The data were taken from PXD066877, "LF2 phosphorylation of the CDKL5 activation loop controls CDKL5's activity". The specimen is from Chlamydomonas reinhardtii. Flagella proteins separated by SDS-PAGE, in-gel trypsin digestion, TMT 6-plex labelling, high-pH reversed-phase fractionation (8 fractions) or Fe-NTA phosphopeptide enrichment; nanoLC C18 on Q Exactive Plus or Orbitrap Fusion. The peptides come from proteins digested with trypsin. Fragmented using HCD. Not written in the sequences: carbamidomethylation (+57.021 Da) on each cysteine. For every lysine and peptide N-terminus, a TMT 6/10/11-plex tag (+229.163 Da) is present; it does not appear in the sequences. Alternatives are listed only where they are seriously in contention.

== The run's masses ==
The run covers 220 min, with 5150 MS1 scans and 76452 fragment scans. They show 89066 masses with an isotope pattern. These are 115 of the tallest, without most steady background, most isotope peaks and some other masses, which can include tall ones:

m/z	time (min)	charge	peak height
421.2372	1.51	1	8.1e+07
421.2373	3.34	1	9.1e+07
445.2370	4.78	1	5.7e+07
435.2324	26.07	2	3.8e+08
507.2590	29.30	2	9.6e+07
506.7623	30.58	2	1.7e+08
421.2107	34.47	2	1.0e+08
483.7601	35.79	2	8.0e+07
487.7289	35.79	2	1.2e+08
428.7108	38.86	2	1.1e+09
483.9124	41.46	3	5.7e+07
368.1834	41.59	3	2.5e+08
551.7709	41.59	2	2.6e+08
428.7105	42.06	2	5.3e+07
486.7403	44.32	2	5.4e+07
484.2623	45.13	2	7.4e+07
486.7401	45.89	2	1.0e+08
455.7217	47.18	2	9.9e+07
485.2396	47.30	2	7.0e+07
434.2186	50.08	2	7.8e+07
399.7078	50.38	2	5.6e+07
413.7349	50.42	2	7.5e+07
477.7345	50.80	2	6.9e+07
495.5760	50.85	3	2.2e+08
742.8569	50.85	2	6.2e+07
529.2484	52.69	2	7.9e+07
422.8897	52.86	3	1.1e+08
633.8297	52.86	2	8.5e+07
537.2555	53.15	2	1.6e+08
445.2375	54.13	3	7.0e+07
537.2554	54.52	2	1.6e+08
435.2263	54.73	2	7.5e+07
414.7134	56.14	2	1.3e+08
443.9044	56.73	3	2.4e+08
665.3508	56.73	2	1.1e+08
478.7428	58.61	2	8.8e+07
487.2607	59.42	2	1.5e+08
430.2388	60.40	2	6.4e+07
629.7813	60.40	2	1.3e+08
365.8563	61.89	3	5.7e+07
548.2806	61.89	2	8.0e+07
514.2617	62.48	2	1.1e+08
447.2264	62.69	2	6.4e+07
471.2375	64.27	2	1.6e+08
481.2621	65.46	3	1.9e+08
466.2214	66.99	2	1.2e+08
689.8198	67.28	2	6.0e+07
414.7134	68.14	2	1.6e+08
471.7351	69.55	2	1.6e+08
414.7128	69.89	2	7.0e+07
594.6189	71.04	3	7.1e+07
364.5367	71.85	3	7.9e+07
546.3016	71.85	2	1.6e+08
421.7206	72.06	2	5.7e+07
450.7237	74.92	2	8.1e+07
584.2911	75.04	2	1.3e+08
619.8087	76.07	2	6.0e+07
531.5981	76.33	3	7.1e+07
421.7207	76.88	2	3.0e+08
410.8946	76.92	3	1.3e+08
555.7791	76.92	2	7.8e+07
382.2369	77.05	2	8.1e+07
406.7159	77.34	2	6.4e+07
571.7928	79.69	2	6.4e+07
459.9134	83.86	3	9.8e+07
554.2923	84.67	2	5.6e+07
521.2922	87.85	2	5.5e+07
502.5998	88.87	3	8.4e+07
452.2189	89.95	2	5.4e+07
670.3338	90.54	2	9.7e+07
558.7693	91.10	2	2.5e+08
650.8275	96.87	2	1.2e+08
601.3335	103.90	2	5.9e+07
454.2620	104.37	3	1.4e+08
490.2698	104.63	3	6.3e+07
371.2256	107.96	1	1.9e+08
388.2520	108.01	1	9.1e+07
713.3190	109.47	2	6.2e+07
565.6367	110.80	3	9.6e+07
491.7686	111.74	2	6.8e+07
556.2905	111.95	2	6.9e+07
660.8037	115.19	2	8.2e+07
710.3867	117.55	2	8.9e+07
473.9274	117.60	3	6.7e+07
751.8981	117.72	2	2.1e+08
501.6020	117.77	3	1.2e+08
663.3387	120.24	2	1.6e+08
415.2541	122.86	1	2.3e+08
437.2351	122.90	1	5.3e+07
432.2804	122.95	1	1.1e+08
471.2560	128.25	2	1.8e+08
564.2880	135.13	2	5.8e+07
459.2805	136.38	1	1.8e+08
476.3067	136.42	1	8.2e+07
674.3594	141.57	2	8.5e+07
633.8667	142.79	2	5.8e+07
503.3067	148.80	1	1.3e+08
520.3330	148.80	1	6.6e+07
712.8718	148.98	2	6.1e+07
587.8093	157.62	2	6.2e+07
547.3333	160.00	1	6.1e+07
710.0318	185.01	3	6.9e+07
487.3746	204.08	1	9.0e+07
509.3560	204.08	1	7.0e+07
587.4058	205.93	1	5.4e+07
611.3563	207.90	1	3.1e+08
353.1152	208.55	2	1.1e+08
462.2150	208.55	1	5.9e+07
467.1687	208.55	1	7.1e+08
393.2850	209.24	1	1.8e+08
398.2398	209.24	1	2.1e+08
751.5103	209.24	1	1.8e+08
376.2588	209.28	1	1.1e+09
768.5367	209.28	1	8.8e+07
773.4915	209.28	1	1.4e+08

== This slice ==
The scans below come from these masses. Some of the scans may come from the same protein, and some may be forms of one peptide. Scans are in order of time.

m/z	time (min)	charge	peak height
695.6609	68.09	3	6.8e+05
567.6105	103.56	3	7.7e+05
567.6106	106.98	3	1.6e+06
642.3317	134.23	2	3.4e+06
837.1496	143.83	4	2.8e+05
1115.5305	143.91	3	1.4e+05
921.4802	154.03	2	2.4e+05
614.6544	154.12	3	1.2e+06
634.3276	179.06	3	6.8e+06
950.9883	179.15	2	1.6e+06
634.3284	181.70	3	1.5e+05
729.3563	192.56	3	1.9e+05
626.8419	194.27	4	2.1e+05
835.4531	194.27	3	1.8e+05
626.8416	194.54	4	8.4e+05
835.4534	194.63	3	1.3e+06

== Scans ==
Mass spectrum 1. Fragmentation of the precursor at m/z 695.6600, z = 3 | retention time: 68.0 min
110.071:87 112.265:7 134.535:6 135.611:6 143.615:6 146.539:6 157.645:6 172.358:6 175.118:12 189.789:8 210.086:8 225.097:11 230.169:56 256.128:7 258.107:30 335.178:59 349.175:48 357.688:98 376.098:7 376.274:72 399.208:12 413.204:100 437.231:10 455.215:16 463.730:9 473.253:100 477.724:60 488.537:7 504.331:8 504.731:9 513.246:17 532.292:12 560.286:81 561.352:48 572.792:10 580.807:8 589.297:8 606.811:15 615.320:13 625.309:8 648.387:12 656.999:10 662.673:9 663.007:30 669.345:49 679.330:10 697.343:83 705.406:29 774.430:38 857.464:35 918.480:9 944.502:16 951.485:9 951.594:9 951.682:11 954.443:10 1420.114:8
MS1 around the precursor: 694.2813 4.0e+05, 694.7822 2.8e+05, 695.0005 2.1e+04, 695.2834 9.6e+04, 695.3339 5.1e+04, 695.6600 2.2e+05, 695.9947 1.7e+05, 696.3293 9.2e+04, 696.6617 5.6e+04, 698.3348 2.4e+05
Peaks accounted for:
  110.071 imm. H
  225.097 SH internal
  230.169 whole tag
  258.107 QE internal
  349.175 b4^2
  376.274 y1
  413.204 b5^2
  473.253 b2
  477.724 b6^2
  504.331 y2
  504.731 b7-NH3^2
  513.246 b7^2
  532.292 a3
  560.286 b3
  561.352 y3
  648.387 y4
  669.345 a4
  679.330 b4-H2O
  697.343 b4
  705.406 y5
  774.430 y6-H3PO4
  954.443 b6
Interpretation: QDSHQEASTS[+79.9663]GSGQK (prob. 85%); QDSHQEAS[+79.9663]TSGSGQK (prob. 10%); QDSHQEAST[+79.9663]SGSGQK (prob. 5%)
Too few site-determining ions to place the modification firmly.
Protein: Uncharacterized protein (CHLRE_03g185150v5, A8IRJ4)

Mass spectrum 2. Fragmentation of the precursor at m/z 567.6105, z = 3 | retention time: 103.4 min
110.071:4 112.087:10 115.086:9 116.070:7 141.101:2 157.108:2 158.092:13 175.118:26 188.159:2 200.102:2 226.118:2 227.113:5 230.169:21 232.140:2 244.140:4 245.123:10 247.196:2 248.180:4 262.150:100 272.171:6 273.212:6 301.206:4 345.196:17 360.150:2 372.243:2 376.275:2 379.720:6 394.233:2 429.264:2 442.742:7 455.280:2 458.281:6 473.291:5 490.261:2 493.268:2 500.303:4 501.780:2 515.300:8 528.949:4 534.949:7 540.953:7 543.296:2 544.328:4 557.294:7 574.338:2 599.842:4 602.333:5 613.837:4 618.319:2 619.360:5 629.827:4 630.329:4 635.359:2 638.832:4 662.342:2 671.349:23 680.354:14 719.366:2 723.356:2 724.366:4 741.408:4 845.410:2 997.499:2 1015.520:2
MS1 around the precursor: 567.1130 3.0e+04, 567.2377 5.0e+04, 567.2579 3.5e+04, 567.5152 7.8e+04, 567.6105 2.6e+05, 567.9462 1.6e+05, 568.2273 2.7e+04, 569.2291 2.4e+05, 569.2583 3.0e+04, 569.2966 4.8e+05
Peaks accounted for:
  112.087 imm. R-NH3
  157.108 y1-H2O
  158.092 y1-NH3
  175.118 y1
  230.169 whole tag
  244.140 y2-H2O
  245.123 y2-NH3
  262.150 y2
  345.196 b1
  360.150 y3-NH3
  379.720 b5^2
  442.742 b7-H3PO4^2
  458.281 b2
  490.261 y4
  493.268 b8-H3PO4^2
  515.300 b3
  534.949 prec-H3PO4^3
  557.294 b9-H3PO4^2
  574.338 a4
  602.333 b4
  613.837 b10-H3PO4^2
  618.319 y5
  629.827 y12-H3PO4^2
  630.329 y12-H3PO4^2 13C
  671.349 b11-H3PO4^2
  719.366 y6
  741.408 b5-NH3
  845.410 y8-H3PO4
Interpretation: DLGSRGS[+79.9663]TQLDSR (prob. 98%)
Protein: Uncharacterized protein (CHLRE_03g185150v5, A8IRJ4)

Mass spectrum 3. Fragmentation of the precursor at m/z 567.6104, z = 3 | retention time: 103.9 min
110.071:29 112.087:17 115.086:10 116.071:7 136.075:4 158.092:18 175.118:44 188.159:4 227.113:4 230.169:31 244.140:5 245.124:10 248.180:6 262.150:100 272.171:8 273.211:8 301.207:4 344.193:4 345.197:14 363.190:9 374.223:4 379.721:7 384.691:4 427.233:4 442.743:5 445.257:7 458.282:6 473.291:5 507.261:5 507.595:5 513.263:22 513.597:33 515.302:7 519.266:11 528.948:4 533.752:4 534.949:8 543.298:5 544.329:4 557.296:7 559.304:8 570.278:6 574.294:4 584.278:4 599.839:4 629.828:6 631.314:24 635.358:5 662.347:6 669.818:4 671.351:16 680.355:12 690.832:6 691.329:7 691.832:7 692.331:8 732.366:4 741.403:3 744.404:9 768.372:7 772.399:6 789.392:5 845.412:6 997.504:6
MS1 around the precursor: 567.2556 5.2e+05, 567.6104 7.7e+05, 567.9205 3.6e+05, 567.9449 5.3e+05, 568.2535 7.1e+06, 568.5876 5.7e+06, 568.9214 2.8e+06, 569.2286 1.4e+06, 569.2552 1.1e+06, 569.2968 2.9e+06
Same precursor as scan 2. Recurring here: that scan's b1, b2, b3, b5^2, y1 and y2.
Peaks accounted for:
  112.087 imm. R-NH3
  158.092 y1-NH3
  175.118 y1
  230.169 whole tag
  244.140 y2-H2O
  245.124 y2-NH3
  262.150 y2
  345.197 b1
  379.721 b5^2
  442.743 b7-H3PO4^2
  458.282 b2
  515.302 b3
  534.949 prec-H3PO4^3
  557.296 b9-H3PO4^2
  629.828 y12-H3PO4^2
  671.351 b11-H3PO4^2
  741.403 b5-NH3
  845.412 y8-H3PO4
Interpretation: DLGSRGS[+79.9663]TQLDSR (prob. 85%); DLGSRGST[+79.9663]QLDSR (prob. 10%)
Too few site-determining ions to place the modification firmly.
Protein: Uncharacterized protein (CHLRE_03g185150v5, A8IRJ4)

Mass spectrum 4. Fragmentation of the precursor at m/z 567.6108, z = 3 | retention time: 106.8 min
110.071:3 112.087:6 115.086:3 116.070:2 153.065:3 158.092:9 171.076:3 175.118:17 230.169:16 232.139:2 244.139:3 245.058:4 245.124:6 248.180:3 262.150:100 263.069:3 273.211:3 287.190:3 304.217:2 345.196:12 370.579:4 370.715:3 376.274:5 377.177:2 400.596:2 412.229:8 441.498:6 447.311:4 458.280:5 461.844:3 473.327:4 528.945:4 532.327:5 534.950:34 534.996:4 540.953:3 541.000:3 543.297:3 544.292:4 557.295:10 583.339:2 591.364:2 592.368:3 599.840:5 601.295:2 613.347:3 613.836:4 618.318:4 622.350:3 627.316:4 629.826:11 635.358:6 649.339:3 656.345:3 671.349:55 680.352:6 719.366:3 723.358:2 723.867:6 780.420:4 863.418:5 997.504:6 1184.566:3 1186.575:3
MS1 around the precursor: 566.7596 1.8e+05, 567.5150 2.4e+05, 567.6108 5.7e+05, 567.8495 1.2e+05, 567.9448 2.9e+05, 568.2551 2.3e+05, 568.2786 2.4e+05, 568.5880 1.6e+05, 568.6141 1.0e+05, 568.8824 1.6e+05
Same precursor as scan 2, but 3 min later. A modification may sit on another residue here, which would move the fragments between the two sites. Shared peaks include scan 2's b1, b2, y1, y2, y5 and y6.
Peaks accounted for:
  112.087 imm. R-NH3
  158.092 y1-NH3
  175.118 y1
  230.169 whole tag
  244.139 y2-H2O
  245.124 y2-NH3
  262.150 y2
  345.196 b1
  370.715 b5-H3PO4^2
  377.177 y3
  458.280 b2
  534.950 prec-H3PO4^3
  557.295 b9-H3PO4^2
  601.295 y5-NH3
  613.836 b10-H3PO4^2
  618.318 y5
  629.826 y12-H3PO4^2
  671.349 b11-H3PO4^2
  719.366 y6
  863.418 y8
Interpretation: DLGS[+79.9663]RGSTQLDSR (prob. 98%)
Protein: Uncharacterized protein (CHLRE_03g185150v5, A8IRJ4)

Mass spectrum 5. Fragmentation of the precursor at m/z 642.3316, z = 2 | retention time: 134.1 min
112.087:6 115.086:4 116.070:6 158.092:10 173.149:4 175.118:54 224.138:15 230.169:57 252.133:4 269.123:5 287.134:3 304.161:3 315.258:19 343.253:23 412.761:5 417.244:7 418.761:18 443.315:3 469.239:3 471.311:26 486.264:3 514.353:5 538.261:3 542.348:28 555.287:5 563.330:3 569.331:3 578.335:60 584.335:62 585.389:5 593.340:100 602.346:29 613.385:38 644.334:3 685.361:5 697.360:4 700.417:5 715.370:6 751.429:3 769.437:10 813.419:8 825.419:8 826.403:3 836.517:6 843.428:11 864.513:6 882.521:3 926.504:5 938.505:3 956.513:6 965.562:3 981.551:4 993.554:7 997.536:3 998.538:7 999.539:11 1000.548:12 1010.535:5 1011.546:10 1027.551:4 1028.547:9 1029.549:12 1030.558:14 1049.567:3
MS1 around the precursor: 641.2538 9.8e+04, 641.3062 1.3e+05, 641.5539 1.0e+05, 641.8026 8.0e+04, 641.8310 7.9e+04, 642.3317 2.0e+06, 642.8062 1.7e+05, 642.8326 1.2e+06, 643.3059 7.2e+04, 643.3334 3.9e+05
Peaks accounted for:
  112.087 imm. R-NH3
  158.092 y1-NH3
  175.118 y1
  230.169 whole tag
  287.134 y2-NH3
  304.161 y2
  315.258 a1
  343.253 b1
  417.244 y3
  443.315 a2
  471.311 b2
  486.264 y4-H3PO4
  514.353 a3
  542.348 b3
  585.389 a4
  593.340 prec-H3PO4^2
  613.385 b4
  644.334 y6-H3PO4
  700.417 b5
  715.370 y7-H3PO4
  769.437 b6-H3PO4
  843.428 y8-H3PO4
  882.521 b7-H3PO4
Interpretation: LQAASS[+79.9663]LER (prob. 99%)
Protein: Uncharacterized protein (CHLRE_10g432450v5, A0A2K3D9Y6)

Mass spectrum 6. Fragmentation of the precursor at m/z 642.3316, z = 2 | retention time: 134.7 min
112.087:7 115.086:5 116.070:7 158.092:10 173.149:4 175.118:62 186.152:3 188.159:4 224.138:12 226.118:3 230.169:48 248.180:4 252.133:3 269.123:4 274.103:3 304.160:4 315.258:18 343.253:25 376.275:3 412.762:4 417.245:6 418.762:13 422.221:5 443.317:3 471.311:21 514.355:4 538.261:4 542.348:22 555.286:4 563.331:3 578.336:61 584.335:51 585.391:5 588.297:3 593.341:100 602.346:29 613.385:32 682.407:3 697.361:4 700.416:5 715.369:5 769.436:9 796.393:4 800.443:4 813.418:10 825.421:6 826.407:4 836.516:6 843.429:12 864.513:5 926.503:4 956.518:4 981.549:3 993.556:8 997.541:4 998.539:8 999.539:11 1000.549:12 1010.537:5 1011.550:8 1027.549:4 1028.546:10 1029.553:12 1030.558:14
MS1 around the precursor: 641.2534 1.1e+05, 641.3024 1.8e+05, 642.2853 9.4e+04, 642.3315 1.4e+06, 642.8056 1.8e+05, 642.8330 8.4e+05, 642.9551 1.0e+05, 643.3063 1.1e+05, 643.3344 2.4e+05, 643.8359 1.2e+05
The same precursor as scan 5. Recurring here: scan 5's b1, b2, b3, b4, b5, y1, y2 and y3.
Peaks accounted for:
  112.087 imm. R-NH3
  158.092 y1-NH3
  175.118 y1
  230.169 whole tag
  304.160 y2
  315.258 a1
  343.253 b1
  417.245 y3
  422.221 y8-H3PO4^2
  443.317 a2
  471.311 b2
  514.355 a3
  542.348 b3
  585.391 a4
  593.341 prec-H3PO4^2
  613.385 b4
  682.407 b5-H2O
  700.416 b5
  715.369 y7-H3PO4
  769.436 b6-H3PO4
  843.429 y8-H3PO4
Interpretation: LQAASS[+79.9663]LER (prob. 95%); LQAAS[+79.9663]SLER (prob. 5%)
Too few site-determining ions to place the modification firmly.
Protein: Uncharacterized protein (CHLRE_10g432450v5, A0A2K3D9Y6)

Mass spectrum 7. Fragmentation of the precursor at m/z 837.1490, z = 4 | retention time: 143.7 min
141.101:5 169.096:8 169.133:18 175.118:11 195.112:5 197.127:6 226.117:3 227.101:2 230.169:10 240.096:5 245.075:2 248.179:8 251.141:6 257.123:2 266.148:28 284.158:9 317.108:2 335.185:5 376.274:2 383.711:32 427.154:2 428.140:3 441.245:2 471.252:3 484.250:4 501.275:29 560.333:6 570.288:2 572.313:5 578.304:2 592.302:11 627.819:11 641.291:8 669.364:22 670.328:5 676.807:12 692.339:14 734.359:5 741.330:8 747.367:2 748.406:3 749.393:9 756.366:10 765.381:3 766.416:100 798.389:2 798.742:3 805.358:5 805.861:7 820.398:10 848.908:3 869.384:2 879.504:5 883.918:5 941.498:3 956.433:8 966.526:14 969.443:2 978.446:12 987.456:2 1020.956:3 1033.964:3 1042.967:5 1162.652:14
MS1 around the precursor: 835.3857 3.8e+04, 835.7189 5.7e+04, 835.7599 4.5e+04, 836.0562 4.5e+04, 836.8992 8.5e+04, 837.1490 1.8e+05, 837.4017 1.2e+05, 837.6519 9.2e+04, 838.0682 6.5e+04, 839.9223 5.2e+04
Peaks accounted for:
  141.101 PA-CO internal
  169.096 PA internal
  169.133 PV-CO internal
  175.118 y1
  195.112 PP internal
  197.127 PV internal
  226.117 APG internal
  227.101 EP internal
  230.169 whole tag
  245.075 DE internal
  251.141 y5^2
  257.123 QQ internal
  266.148 PPA internal
  284.158 PVS internal
  317.108 GSGD internal
  335.185 y7^2
  383.711 y8^2
  471.252 b7-H3PO4^2
  484.250 y5-NH3
  501.275 y5
  560.333 b3
  572.313 y6
  592.302 b11-H3PO4^2
  627.819 b12-H3PO4^2
  641.291 b11^2
  669.364 y7
  676.807 b12^2
  692.339 b13-H3PO4^2
  741.330 b13^2
  748.406 y8-H2O
  749.393 y8-NH3
  756.366 b14-H3PO4^2
  766.416 y8
  805.358 b14^2
  805.861 b14^2 13C
  820.398 b15-H3PO4^2
  848.908 b16-H3PO4^2
  869.384 b15^2
  879.504 y9
  941.498 b7-H3PO4
  966.526 y10
  978.446 b19-H3PO4^2
  1042.967 b20-H3PO4^2
  1162.652 y12
Interpretation: SSRPNTS[+79.9663]GGGAAEQQGSGDEPVSLPPAPGATR picked at isotope +1 (prob. 60%); SSRPNT[+79.9663]SGGGAAEQQGSGDEPVSLPPAPGATR picked at isotope +1 (prob. 35%)
Too few site-determining ions to place the modification firmly.
Protein: Uncharacterized protein (CHLRE_03g185150v5, A8IRJ4)

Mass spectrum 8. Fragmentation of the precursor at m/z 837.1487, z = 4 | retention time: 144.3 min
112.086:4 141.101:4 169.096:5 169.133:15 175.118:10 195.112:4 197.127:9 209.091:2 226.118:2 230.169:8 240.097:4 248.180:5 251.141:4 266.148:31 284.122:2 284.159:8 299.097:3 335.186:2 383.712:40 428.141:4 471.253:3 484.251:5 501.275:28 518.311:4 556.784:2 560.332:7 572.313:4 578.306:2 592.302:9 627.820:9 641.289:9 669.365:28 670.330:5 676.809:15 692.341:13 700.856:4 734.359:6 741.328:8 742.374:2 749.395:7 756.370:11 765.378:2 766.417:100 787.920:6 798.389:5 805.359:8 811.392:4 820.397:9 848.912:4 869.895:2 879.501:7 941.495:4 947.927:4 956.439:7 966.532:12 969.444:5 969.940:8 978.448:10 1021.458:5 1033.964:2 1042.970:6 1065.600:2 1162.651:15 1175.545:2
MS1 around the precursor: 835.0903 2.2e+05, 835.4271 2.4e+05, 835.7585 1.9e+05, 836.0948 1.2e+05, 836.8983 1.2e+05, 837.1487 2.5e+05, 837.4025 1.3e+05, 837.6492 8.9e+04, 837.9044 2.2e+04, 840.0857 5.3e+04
Peaks accounted for:
  112.086 imm. R-NH3
  141.101 PA-CO internal
  169.096 PA internal
  169.133 PV-CO internal
  175.118 y1
  195.112 PP internal
  197.127 PV internal
  226.118 APG internal
  230.169 whole tag
  251.141 y5^2
  266.148 PPA internal
  284.159 PVS internal
  335.186 y7^2
  383.712 y8^2
  471.253 b7-H3PO4^2
  484.251 y5-NH3
  501.275 y5
  556.784 b10-H3PO4^2
  560.332 b3
  572.313 y6
  592.302 b11-H3PO4^2
  627.820 b12-H3PO4^2
  641.289 b11^2
  669.365 y7
  676.809 b12^2
  692.341 b13-H3PO4^2
  741.328 b13^2
  749.395 y8-NH3
  756.370 b14-H3PO4^2
  766.417 y8
  805.359 b14^2
  820.397 b15-H3PO4^2
  848.912 b16-H3PO4^2
  879.501 y9
  941.495 b7-H3PO4
  966.532 y10
  978.448 b19-H3PO4^2
  1021.458 b7-H2O
  1042.970 b20-H3PO4^2
  1065.600 y11
  1162.651 y12
Interpretation: SSRPNTS[+79.9663]GGGAAEQQGSGDEPVSLPPAPGATR picked at isotope +1 (prob. 55%); SSRPNT[+79.9663]SGGGAAEQQGSGDEPVSLPPAPGATR picked at isotope +1 (prob. 35%)
Too few site-determining ions to place the modification firmly.
Protein: Uncharacterized protein (CHLRE_03g185150v5, A8IRJ4)

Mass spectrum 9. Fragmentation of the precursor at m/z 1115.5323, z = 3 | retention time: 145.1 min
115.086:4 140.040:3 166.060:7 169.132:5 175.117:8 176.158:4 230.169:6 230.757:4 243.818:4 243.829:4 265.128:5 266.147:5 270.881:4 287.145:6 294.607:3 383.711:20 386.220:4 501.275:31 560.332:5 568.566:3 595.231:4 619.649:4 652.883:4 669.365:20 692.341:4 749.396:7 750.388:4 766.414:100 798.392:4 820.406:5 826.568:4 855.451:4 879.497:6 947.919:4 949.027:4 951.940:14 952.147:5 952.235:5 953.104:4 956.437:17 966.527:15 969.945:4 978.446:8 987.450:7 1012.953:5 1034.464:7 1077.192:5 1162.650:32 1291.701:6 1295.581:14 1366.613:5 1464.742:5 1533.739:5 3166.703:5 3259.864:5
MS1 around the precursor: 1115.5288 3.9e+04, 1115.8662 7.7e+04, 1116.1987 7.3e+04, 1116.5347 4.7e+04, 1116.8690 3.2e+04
Peaks accounted for:
  175.117 y1
  230.169 whole tag
  266.147 PPA internal
  383.711 y8^2
  386.220 b5^2
  501.275 y5
  560.332 b3
  669.365 y7
  692.341 b13-H3PO4^2
  749.396 y8-NH3
  766.414 y8
  820.406 b15-H3PO4^2
  855.451 b6-NH3
  879.497 y9
  966.527 y10
  978.446 b19-H3PO4^2
  1162.650 y12
  1291.701 y13
  1533.739 y16-NH3
Interpretation: SSRPNTS[+79.9663]GGGAAEQQGSGDEPVSLPPAPGATR (prob. 60%); SSRPNT[+79.9663]SGGGAAEQQGSGDEPVSLPPAPGATR (prob. 15%); S[+79.9663]SRPNTSGGGAAEQQGSGDEPVSLPPAPGATR (prob. 5%)
Too few site-determining ions to place the modification firmly.
Protein: Uncharacterized protein (CHLRE_03g185150v5, A8IRJ4)

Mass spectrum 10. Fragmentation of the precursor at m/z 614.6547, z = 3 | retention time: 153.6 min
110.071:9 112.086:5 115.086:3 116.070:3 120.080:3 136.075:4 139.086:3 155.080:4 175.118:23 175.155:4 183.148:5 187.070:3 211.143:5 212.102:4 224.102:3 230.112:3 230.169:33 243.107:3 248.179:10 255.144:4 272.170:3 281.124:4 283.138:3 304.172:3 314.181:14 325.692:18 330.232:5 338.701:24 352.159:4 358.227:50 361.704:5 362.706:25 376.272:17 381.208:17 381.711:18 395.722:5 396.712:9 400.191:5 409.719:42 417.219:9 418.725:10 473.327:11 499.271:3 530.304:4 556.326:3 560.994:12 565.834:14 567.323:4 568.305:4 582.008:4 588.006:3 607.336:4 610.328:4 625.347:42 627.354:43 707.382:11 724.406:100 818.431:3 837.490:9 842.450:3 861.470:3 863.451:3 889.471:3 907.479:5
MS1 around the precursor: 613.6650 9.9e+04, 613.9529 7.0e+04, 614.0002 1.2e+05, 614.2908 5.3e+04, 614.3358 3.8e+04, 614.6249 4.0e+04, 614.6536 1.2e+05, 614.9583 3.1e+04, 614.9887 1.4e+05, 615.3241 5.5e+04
Peaks accounted for:
  112.086 imm. R-NH3
  155.080 PG internal
  175.118 y1
  183.148 LP-CO internal
  211.143 LP internal
  212.102 PGG internal
  230.169 whole tag
  243.107 NQ internal
  283.138 PGGA internal
  314.181 y5^2
  330.232 a1
  358.227 b1
  362.706 y6^2
  400.191 y3-NH3
  417.219 y3
  530.304 y4
  556.326 b3
  610.328 y5-NH3
  625.347 b4-H3PO4
  627.354 y5
  707.382 y6-NH3
  724.406 y6
  837.490 y7
  907.479 b8-H3PO4
Interpretation: QPTS[+79.9663]PGGALPPINQR (prob. 98%)
Protein: Uncharacterized protein (CHLRE_03g185150v5, A8IRJ4)

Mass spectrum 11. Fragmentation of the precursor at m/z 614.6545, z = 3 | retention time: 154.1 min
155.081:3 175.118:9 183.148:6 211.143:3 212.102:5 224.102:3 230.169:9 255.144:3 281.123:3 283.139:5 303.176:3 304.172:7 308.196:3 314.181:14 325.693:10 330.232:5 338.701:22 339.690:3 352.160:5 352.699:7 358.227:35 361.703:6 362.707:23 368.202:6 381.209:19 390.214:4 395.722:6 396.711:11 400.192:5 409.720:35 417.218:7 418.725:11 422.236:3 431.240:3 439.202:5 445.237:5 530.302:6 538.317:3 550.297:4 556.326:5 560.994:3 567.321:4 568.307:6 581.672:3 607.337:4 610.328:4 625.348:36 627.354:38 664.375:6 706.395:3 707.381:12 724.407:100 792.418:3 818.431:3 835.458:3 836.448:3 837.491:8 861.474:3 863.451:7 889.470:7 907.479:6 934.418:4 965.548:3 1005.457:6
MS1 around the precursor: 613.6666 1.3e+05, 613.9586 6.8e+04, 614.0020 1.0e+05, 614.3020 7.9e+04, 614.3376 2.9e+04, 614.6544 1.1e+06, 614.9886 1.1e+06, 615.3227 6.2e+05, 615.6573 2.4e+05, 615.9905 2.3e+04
The same precursor as scan 10. Shared peaks include scan 10's y1, y3, y4, y5, y5^2, y6, y6^2 and y7.
Peaks accounted for:
  155.081 PG internal
  175.118 y1
  183.148 LP-CO internal
  211.143 LP internal
  212.102 PGG internal
  230.169 whole tag
  283.139 PGGA internal
  303.176 y2
  308.196 LPP internal
  314.181 y5^2
  330.232 a1
  358.227 b1
  362.707 y6^2
  400.192 y3-NH3
  417.218 y3
  422.236 PPIN internal
  530.302 y4
  538.317 b3-H2O
  550.297 PPINQ internal
  556.326 b3
  610.328 y5-NH3
  625.348 b4-H3PO4
  627.354 y5
  707.381 y6-NH3
  724.407 y6
  836.448 b7-H3PO4
  837.491 y7
  907.479 b8-H3PO4
  934.418 b7
  965.548 y9
  1005.457 b8
Interpretation: QPTS[+79.9663]PGGALPPINQR (prob. 98%)
Protein: Uncharacterized protein (CHLRE_03g185150v5, A8IRJ4)

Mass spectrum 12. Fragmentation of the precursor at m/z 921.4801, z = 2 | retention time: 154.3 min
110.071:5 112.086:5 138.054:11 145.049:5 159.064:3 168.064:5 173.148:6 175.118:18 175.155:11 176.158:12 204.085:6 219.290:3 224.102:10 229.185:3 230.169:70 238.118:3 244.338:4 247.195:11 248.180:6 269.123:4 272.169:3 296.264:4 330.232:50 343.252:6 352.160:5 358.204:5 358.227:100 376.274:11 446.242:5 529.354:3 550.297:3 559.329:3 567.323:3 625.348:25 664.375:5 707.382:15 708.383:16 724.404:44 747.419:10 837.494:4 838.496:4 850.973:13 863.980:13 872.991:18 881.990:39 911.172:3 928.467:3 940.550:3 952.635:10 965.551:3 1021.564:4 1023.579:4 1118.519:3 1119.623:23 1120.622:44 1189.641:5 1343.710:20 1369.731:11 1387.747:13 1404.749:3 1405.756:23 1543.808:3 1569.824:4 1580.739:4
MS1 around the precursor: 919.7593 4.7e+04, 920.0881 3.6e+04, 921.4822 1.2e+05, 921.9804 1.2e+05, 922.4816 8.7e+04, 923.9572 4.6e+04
The same neutral mass as scan 10, at another charge. The peaks in common include that scan's b1, y1, y6 and y7.
Peaks accounted for:
  112.086 imm. R-NH3
  175.118 y1
  230.169 whole tag
  330.232 a1
  358.227 b1
  550.297 PPINQ internal
  625.348 b4-H3PO4
  707.382 y6-NH3
  724.404 y6
  837.494 y7
  838.496 y7 13C
  965.551 y9
  1119.623 y11
Interpretation: QPTS[+79.9663]PGGALPPINQR (prob. 75%); QPT[+79.9663]SPGGALPPINQR (prob. 15%)
Too few site-determining ions to place the modification firmly.
Protein: Uncharacterized protein (CHLRE_03g185150v5, A8IRJ4)

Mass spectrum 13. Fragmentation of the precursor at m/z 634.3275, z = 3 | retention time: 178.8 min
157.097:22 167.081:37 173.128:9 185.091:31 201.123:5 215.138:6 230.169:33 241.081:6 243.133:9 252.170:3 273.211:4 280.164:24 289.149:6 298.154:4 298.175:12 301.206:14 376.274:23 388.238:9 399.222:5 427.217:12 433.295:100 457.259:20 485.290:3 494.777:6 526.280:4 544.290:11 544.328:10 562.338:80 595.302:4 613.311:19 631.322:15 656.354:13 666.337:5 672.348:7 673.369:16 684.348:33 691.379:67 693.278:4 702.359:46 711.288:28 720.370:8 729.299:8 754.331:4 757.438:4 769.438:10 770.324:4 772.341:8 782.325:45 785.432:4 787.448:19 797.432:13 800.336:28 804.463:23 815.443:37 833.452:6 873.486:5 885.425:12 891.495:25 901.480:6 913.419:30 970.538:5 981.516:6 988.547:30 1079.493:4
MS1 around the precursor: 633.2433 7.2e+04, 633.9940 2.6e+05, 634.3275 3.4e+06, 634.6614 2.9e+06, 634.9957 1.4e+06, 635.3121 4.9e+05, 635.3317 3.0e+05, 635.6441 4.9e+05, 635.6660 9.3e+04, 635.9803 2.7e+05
Peaks accounted for:
  157.097 PS-CO internal
  167.081 PS-H2O internal
  173.128 SL-CO internal
  185.091 PS internal
  201.123 SL internal
  215.138 LE-CO internal
  230.169 whole tag
  243.133 LE internal
  273.211 a1
  280.164 LPS-H2O internal
  298.175 LPS internal
  301.206 b1
  376.274 y1
  388.238 b2
  427.217 PSLE internal
  433.295 y2
  457.259 b3-H3PO4
  494.777 y7^2
  544.290 b4-H3PO4
  544.328 y3-H2O
  562.338 y3
  631.322 b5-H3PO4
  673.369 y4-H2O
  691.379 y4
  702.359 b6-H3PO4
  711.288 b5-H2O
  729.299 b5
  772.341 a6
  782.325 b6-H2O
  800.336 b6
  804.463 y5
  815.443 b7-H3PO4
  873.486 y6-H2O
  885.425 a7
  891.495 y6
  913.419 b7
  970.538 y7-H2O
  988.547 y7
  1079.493 b9-H2O
Interpretation: ASS[+79.9663]SSALPSLEEGK (prob. 85%); ASSS[+79.9663]SALPSLEEGK (prob. 15%)
Too few site-determining ions to place the modification firmly.
Protein: Uncharacterized protein (CHLRE_03g185150v5, A8IRJ4)

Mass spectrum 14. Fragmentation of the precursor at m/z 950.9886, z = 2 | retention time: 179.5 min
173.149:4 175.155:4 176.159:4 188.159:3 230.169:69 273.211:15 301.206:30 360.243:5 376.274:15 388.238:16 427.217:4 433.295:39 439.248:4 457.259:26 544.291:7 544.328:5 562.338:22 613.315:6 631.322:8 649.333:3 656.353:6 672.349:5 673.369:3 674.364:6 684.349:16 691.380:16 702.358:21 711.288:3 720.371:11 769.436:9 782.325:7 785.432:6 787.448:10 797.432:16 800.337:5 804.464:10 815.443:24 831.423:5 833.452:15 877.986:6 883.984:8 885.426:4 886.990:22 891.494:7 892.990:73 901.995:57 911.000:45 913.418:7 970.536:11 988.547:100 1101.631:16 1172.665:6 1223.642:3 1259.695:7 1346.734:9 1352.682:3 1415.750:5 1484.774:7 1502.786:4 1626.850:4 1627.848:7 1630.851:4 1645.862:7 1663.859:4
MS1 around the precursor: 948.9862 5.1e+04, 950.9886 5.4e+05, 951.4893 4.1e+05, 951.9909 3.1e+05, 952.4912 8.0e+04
The same neutral mass as scan 13, in a different charge state. Shared peaks include scan 13's b7, y1, y2, y3, y4, y5, y6 and y7.
Peaks accounted for:
  230.169 whole tag
  273.211 a1
  301.206 b1
  360.243 a2
  376.274 y1
  388.238 b2
  427.217 PSLE internal
  433.295 y2
  457.259 b3-H3PO4
  544.291 b4-H3PO4
  544.328 y3-H2O
  562.338 y3
  631.322 b5-H3PO4
  673.369 y4-H2O
  691.380 y4
  702.358 b6-H3PO4
  711.288 b5-H2O
  782.325 b6-H2O
  800.337 b6
  804.464 y5
  815.443 b7-H3PO4
  885.426 a7
  891.494 y6
  901.995 prec-H3PO4^2
  913.418 b7
  970.536 y7-H2O
  988.547 y7
  1101.631 y8
  1172.665 y9
  1259.695 y10
  1346.734 y11
  1415.750 y12-H3PO4
  1502.786 y13-H3PO4
Interpretation: ASS[+79.9663]SSALPSLEEGK (prob. 95%); ASSS[+79.9663]SALPSLEEGK (prob. 5%)
Too few site-determining ions to place the modification firmly.
Protein: Uncharacterized protein (CHLRE_03g185150v5, A8IRJ4)

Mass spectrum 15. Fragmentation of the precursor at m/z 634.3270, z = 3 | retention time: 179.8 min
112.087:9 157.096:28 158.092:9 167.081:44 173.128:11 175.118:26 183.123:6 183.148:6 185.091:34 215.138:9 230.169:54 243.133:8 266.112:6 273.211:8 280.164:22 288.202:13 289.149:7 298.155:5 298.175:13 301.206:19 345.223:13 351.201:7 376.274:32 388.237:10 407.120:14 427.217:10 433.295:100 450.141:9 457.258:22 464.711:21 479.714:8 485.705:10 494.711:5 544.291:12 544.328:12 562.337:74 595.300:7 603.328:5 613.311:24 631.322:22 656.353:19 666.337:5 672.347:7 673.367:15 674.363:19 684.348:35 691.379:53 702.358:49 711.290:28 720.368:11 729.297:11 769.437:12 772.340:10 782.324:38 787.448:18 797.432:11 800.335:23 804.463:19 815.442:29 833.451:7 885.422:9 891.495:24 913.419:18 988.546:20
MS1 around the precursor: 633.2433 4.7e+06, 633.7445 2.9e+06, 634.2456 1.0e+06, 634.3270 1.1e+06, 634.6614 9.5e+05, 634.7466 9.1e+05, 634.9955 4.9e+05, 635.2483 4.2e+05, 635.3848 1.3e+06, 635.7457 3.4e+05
Same precursor as scan 13. Recurring here: that scan's b7, y1, y2, y3, y4, y5, y6 and y7.
Peaks accounted for:
  157.096 PS-CO internal
  167.081 PS-H2O internal
  185.091 PS internal
  215.138 LE-CO internal
  230.169 whole tag
  243.133 LE internal
  273.211 a1
  280.164 LPS-H2O internal
  298.175 LPS internal
  301.206 b1
  376.274 y1
  388.237 b2
  427.217 PSLE internal
  433.295 y2
  457.258 b3-H3PO4
  544.291 b4-H3PO4
  544.328 y3-H2O
  562.337 y3
  631.322 b5-H3PO4
  673.367 y4-H2O
  691.379 y4
  702.358 b6-H3PO4
  711.290 b5-H2O
  729.297 b5
  772.340 a6
  782.324 b6-H2O
  800.335 b6
  804.463 y5
  815.442 b7-H3PO4
  885.422 a7
  891.495 y6
  913.419 b7
  988.546 y7
Interpretation: ASS[+79.9663]SSALPSLEEGK (prob. 85%); ASSS[+79.9663]SALPSLEEGK (prob. 10%)
Too few site-determining ions to place the modification firmly.
Protein: Uncharacterized protein (CHLRE_03g185150v5, A8IRJ4)

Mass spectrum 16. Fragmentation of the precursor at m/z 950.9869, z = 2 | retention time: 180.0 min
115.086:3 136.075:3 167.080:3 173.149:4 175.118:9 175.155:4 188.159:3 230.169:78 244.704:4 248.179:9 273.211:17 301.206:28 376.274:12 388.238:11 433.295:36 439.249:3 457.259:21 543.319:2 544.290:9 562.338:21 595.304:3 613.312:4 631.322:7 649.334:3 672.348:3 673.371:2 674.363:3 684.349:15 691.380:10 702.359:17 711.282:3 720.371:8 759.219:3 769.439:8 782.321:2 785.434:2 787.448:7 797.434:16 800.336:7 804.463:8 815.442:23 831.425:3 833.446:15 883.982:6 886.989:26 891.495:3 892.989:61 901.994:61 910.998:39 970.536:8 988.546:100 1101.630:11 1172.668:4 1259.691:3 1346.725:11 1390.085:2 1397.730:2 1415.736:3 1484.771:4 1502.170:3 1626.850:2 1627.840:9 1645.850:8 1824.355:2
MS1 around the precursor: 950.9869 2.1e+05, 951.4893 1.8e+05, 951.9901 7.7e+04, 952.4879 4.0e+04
The same neutral mass as scan 15, at another charge and at about the same time. Shared peaks include that scan's b6, y1, y2, y3, y4, y5, y6 and y7.
Peaks accounted for:
  230.169 whole tag
  273.211 a1
  301.206 b1
  376.274 y1
  388.238 b2
  433.295 y2
  457.259 b3-H3PO4
  544.290 b4-H3PO4
  562.338 y3
  631.322 b5-H3PO4
  673.371 y4-H2O
  691.380 y4
  702.359 b6-H3PO4
  711.282 b5-H2O
  782.321 b6-H2O
  800.336 b6
  804.463 y5
  815.442 b7-H3PO4
  891.495 y6
  901.994 prec-H3PO4^2
  970.536 y7-H2O
  988.546 y7
  1101.630 y8
  1172.668 y9
  1259.691 y10
  1346.725 y11
Interpretation: ASS[+79.9663]SSALPSLEEGK (prob. 95%)
Protein: Uncharacterized protein (CHLRE_03g185150v5, A8IRJ4)

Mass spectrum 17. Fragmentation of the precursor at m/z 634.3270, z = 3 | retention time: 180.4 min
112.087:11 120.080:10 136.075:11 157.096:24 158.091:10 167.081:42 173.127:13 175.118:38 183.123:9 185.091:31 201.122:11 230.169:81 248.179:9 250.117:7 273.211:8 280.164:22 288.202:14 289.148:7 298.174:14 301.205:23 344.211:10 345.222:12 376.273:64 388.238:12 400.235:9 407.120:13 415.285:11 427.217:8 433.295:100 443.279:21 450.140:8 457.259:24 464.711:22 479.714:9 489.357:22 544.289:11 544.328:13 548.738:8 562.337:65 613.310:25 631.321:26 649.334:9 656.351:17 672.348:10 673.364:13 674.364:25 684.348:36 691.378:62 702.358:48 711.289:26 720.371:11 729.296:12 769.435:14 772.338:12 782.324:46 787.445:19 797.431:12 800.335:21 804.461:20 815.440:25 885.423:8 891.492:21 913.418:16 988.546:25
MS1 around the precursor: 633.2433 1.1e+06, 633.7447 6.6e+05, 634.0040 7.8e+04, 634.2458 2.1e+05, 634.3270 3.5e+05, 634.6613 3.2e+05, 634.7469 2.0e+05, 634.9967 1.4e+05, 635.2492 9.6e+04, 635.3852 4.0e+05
Same precursor as scan 15. The peaks in common include scan 15's b7, y1, y2, y3, y4, y5, y6 and y7.
Peaks accounted for:
  157.096 PS-CO internal
  167.081 PS-H2O internal
  173.127 SL-CO internal
  185.091 PS internal
  201.122 SL internal
  230.169 whole tag
  273.211 a1
  280.164 LPS-H2O internal
  298.174 LPS internal
  301.205 b1
  376.273 y1
  388.238 b2
  415.285 y2-H2O
  427.217 PSLE internal
  433.295 y2
  457.259 b3-H3PO4
  544.289 b4-H3PO4
  544.328 y3-H2O
  562.337 y3
  631.321 b5-H3PO4
  673.364 y4-H2O
  691.378 y4
  702.358 b6-H3PO4
  711.289 b5-H2O
  729.296 b5
  772.338 a6
  782.324 b6-H2O
  800.335 b6
  804.461 y5
  815.440 b7-H3PO4
  885.423 a7
  891.492 y6
  913.418 b7
  988.546 y7
Interpretation: ASS[+79.9663]SSALPSLEEGK (prob. 80%); ASSS[+79.9663]SALPSLEEGK (prob. 15%)
Too few site-determining ions to place the modification firmly.
Protein: Uncharacterized protein (CHLRE_03g185150v5, A8IRJ4)

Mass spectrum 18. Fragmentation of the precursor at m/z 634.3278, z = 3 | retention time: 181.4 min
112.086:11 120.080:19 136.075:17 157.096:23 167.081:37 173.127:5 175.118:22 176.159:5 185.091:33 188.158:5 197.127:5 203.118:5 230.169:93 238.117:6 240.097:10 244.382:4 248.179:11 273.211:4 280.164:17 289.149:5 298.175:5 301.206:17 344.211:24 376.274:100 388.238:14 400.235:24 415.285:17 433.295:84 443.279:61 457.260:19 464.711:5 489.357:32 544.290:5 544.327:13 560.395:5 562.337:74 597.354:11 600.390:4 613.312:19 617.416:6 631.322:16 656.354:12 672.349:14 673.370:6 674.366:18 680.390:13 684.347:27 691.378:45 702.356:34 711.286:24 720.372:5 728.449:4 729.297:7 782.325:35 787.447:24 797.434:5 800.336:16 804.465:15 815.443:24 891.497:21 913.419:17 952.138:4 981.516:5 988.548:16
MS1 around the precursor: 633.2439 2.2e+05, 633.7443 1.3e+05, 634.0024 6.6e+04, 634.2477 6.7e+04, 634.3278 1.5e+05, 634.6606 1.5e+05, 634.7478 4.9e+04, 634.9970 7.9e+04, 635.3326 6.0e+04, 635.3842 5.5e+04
The same precursor as scan 13, but 3 min later. The peaks in common include scan 13's b7, y1, y2, y3, y4, y5, y6 and y7.
Peaks accounted for:
  157.096 PS-CO internal
  167.081 PS-H2O internal
  185.091 PS internal
  230.169 whole tag
  273.211 a1
  280.164 LPS-H2O internal
  298.175 LPS internal
  301.206 b1
  376.274 y1
  388.238 b2
  415.285 y2-H2O
  433.295 y2
  457.260 b3-H3PO4
  544.290 b4-H3PO4
  544.327 y3-H2O
  562.337 y3
  631.322 b5-H3PO4
  673.370 y4-H2O
  691.378 y4
  702.356 b6-H3PO4
  711.286 b5-H2O
  729.297 b5
  782.325 b6-H2O
  800.336 b6
  804.465 y5
  815.443 b7-H3PO4
  891.497 y6
  913.419 b7
  988.548 y7
Interpretation: ASS[+79.9663]SSALPSLEEGK (prob. 80%); ASSS[+79.9663]SALPSLEEGK (prob. 15%)
Too few site-determining ions to place the modification firmly.
Protein: Uncharacterized protein (CHLRE_03g185150v5, A8IRJ4)

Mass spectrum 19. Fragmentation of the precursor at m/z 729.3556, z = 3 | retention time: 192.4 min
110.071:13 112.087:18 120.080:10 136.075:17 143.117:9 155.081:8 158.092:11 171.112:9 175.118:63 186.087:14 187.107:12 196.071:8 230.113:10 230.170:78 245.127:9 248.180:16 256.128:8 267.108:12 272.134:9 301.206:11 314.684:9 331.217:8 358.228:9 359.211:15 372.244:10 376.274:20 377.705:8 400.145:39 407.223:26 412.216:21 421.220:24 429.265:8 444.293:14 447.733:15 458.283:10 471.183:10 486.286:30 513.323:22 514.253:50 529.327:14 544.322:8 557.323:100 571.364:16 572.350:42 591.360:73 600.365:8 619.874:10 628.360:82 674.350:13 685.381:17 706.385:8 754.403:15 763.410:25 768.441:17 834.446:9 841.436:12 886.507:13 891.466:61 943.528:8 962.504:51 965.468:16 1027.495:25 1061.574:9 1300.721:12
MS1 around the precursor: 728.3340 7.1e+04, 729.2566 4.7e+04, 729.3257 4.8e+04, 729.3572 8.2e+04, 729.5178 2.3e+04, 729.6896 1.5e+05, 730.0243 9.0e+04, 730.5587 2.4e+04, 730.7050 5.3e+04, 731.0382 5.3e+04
Peaks accounted for:
  112.087 imm. R-NH3
  120.080 imm. F
  143.117 VA-CO internal
  158.092 y1-NH3
  171.112 VA internal
  175.118 y1
  186.087 AGG internal
  230.170 whole tag
  301.206 b1
  372.244 b2
  429.265 b3
  444.293 y4
  486.286 b4
  529.327 a5
  557.323 b5
  591.360 y5
  600.365 a6
  628.360 b6
  685.381 b7
  706.385 y6
  754.403 b8-H3PO4
  763.410 y7
  834.446 y8
  841.436 b9-H3PO4
  891.466 y9
  962.504 y10
  1027.495 b11-H3PO4
  1061.574 y11
Interpretation: AAGGAAGS[+79.9663]SADVAGAGDFGLVR (prob. 90%); AAGGAAGSS[+79.9663]ADVAGAGDFGLVR (prob. 10%)
Too few site-determining ions to place the modification firmly.
Protein: Uncharacterized protein (CHLRE_10g432450v5, A0A2K3D9Y6)

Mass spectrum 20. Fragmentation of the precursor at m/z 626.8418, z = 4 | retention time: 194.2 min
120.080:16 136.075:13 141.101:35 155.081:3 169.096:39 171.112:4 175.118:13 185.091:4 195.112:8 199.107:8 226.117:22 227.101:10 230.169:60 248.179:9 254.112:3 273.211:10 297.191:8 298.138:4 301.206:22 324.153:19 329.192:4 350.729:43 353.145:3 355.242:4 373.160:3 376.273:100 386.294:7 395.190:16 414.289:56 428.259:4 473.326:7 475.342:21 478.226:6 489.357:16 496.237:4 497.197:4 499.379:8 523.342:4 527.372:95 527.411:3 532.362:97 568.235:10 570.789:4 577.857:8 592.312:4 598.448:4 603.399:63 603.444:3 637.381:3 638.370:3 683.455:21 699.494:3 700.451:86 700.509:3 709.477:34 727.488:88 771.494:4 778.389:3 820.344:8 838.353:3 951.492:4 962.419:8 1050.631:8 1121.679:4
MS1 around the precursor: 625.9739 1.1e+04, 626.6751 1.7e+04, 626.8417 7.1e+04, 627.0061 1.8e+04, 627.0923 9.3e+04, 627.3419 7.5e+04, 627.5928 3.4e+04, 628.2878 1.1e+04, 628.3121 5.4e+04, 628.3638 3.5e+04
Peaks accounted for:
  141.101 AP-CO internal
  169.096 AP internal
  171.112 TP-CO internal
  195.112 PP internal
  199.107 TP internal
  226.117 PAG internal
  227.101 PE internal
  230.169 whole tag
  273.211 a1
  298.138 PEA internal
  301.206 b1
  324.153 PPE internal
  350.729 y5^2
  376.273 y1
  386.294 a2
  395.190 PPEA internal
  414.289 b2
  475.342 y2
  496.237 PPEAT internal
  499.379 a3
  527.372 b3
  532.362 y3
  603.399 y4
  699.494 a5
  700.451 y5
  709.477 b5-H2O
  727.488 b5
  771.494 y6
  1050.631 b8
  1121.679 b9
Interpretation: ALLVTPPEATS[+79.9663]ESGAAPAGVK (prob. 35%); ALLVTPPEATSES[+79.9663]GAAPAGVK (prob. 35%); ALLVTPPEAT[+79.9663]SESGAAPAGVK (prob. 30%)
Too few site-determining ions to place the modification firmly.
Protein: Uncharacterized protein (CHLRE_10g432450v5, A0A2K3D9Y6)

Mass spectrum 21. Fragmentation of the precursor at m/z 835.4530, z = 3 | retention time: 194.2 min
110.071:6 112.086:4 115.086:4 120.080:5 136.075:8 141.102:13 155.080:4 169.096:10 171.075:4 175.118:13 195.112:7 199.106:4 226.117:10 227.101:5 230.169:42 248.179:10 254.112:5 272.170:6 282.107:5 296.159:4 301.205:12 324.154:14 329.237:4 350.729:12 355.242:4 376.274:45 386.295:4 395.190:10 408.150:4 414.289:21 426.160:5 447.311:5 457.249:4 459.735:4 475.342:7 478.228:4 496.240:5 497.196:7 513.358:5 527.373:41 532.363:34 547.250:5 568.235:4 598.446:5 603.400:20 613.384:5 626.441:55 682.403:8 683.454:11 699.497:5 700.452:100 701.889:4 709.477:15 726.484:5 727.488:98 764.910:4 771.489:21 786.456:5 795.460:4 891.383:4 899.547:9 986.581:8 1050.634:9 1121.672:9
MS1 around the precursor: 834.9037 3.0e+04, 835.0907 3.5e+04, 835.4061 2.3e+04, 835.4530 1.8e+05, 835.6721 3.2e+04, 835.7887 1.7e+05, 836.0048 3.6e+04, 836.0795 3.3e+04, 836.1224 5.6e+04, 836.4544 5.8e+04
Peaks accounted for:
  141.102 AP-CO internal
  169.096 AP internal
  195.112 PP internal
  199.106 TP internal
  226.117 PAG internal
  227.101 PE internal
  230.169 whole tag
  296.159 TPP internal
  301.205 b1
  324.154 PPE internal
  350.729 y5^2
  376.274 y1
  386.295 a2
  395.190 PPEA internal
  414.289 b2
  475.342 y2
  496.240 PPEAT internal
  527.373 b3
  532.363 y3
  598.446 a4
  603.400 y4
  626.441 b4
  699.497 a5
  700.452 y5
  709.477 b5-H2O
  727.488 b5
  771.489 y6
  899.547 y8
  986.581 y9
  1050.634 b8
  1121.672 b9
Interpretation: ALLVTPPEATS[+79.9663]ESGAAPAGVK (prob. 50%); ALLVTPPEAT[+79.9663]SESGAAPAGVK (prob. 45%)
Too few site-determining ions to place the modification firmly.
Protein: Uncharacterized protein (CHLRE_10g432450v5, A0A2K3D9Y6)

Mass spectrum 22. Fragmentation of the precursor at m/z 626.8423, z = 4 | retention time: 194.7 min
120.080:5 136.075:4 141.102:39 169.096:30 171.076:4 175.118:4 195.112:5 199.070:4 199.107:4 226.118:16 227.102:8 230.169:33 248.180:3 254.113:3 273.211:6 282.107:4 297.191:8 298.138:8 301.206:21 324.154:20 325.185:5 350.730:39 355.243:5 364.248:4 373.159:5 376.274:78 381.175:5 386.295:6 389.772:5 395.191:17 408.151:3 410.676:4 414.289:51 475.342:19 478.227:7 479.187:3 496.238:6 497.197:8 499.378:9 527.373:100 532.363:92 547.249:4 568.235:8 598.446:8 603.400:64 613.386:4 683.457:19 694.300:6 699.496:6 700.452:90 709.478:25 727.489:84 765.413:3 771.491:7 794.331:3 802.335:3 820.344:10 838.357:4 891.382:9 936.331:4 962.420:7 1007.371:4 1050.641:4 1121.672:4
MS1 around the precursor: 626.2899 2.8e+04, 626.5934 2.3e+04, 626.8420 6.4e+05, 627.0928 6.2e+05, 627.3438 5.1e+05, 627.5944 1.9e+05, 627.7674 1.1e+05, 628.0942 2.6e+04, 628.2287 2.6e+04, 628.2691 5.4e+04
Peaks accounted for:
  141.102 AP-CO internal
  169.096 AP internal
  195.112 PP internal
  199.107 TP internal
  226.118 PAG internal
  227.102 PE internal
  230.169 whole tag
  273.211 a1
  298.138 PEA internal
  301.206 b1
  324.154 PPE internal
  325.185 PAGV internal
  350.730 y5^2
  376.274 y1
  386.295 a2
  395.191 PPEA internal
  414.289 b2
  475.342 y2
  496.238 PPEAT internal
  499.378 a3
  527.373 b3
  532.363 y3
  603.400 y4
  699.496 a5
  700.452 y5
  709.478 b5-H2O
  727.489 b5
  771.491 y6
  1050.641 b8
  1121.672 b9
Interpretation: ALLVTPPEATS[+79.9663]ESGAAPAGVK (prob. 35%); ALLVTPPEATSES[+79.9663]GAAPAGVK (prob. 35%); ALLVTPPEAT[+79.9663]SESGAAPAGVK (prob. 30%)
Too few site-determining ions to place the modification firmly.
Protein: Uncharacterized protein (CHLRE_10g432450v5, A0A2K3D9Y6)

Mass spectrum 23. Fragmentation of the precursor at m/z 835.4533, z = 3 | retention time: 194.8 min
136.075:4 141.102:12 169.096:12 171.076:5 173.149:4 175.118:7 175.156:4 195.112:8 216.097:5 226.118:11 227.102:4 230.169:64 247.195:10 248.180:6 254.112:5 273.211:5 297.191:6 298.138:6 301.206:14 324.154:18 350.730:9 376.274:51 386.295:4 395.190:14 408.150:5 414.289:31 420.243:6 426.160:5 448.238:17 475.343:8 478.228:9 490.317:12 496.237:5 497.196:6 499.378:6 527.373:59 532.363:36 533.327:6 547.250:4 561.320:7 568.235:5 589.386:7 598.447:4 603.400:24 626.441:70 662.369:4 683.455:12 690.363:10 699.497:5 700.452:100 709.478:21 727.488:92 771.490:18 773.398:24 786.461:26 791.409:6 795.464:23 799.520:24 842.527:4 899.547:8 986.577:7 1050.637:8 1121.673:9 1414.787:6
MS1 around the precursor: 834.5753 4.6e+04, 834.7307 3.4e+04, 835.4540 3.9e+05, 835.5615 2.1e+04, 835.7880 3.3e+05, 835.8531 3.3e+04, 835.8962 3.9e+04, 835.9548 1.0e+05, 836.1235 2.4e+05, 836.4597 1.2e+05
Peaks accounted for:
  141.102 AP-CO internal
  169.096 AP internal
  195.112 PP internal
  216.097 SGA internal
  226.118 PAG internal
  227.102 PE internal
  230.169 whole tag
  273.211 a1
  298.138 PEA internal
  301.206 b1
  324.154 PPE internal
  350.730 y5^2
  376.274 y1
  386.295 a2
  395.190 PPEA internal
  414.289 b2
  475.343 y2
  496.237 PPEAT internal
  499.378 a3
  527.373 b3
  532.363 y3
  598.447 a4
  603.400 y4
  626.441 b4
  699.497 a5
  700.452 y5
  709.478 b5-H2O
  727.488 b5
  771.490 y6
  842.527 y7
  899.547 y8
  986.577 y9
  1050.637 b8
  1121.673 b9
Interpretation: ALLVTPPEATS[+79.9663]ESGAAPAGVK (prob. 50%); ALLVTPPEAT[+79.9663]SESGAAPAGVK (prob. 45%)
Too few site-determining ions to place the modification firmly.
Protein: Uncharacterized protein (CHLRE_10g432450v5, A0A2K3D9Y6)

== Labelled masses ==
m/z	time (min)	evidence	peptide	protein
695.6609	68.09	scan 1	QDSHQEASTS[+79.9663]GSGQK (site uncertain)	Uncharacterized protein (A8IRJ4)
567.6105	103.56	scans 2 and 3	DLGSRGS[+79.9663]TQLDSR	Uncharacterized protein (A8IRJ4)
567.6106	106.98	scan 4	DLGS[+79.9663]RGSTQLDSR	Uncharacterized protein (A8IRJ4)
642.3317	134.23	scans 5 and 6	LQAASS[+79.9663]LER	Uncharacterized protein (A0A2K3D9Y6)
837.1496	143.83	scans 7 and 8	SSRPNTS[+79.9663]GGGAAEQQGSGDEPVSLPPAPGATR picked at isotope +1 (site uncertain)	Uncharacterized protein (A8IRJ4)
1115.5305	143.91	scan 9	SSRPNTS[+79.9663]GGGAAEQQGSGDEPVSLPPAPGATR (site uncertain)	Uncharacterized protein (A8IRJ4)
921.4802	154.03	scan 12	QPTS[+79.9663]PGGALPPINQR (site uncertain)	Uncharacterized protein (A8IRJ4)
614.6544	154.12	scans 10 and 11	QPTS[+79.9663]PGGALPPINQR	Uncharacterized protein (A8IRJ4)
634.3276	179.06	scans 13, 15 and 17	ASS[+79.9663]SSALPSLEEGK (site uncertain)	Uncharacterized protein (A8IRJ4)
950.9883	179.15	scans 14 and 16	ASS[+79.9663]SSALPSLEEGK	Uncharacterized protein (A8IRJ4)
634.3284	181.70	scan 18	ASS[+79.9663]SSALPSLEEGK (site uncertain)	Uncharacterized protein (A8IRJ4)
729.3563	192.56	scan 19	AAGGAAGS[+79.9663]SADVAGAGDFGLVR (site uncertain)	Uncharacterized protein (A0A2K3D9Y6)
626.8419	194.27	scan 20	ALLVTPPEATS[+79.9663]ESGAAPAGVK (site uncertain)	Uncharacterized protein (A0A2K3D9Y6)
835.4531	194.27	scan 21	ALLVTPPEATS[+79.9663]ESGAAPAGVK (site uncertain)	Uncharacterized protein (A0A2K3D9Y6)
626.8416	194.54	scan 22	ALLVTPPEATS[+79.9663]ESGAAPAGVK (site uncertain)	Uncharacterized protein (A0A2K3D9Y6)
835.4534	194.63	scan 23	ALLVTPPEATS[+79.9663]ESGAAPAGVK (site uncertain)	Uncharacterized protein (A0A2K3D9Y6)

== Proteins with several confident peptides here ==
- Scans 1, 2, 3, 4, 7, 8, 9, 10, 11, 12, 13, 14, 15, 16, 17 and 18: 5 peptides of Uncharacterized protein (CHLRE_03g185150v5, A8IRJ4). These scans cover residues 64-109 and 111-153 of its 344 residues.
- Scans 5, 6, 19, 20, 21, 22 and 23: 3 peptides of Uncharacterized protein (CHLRE_10g432450v5, A0A2K3D9Y6). These scans cover residues 546-566, 608-629 and 808-816 of its 1577 residues.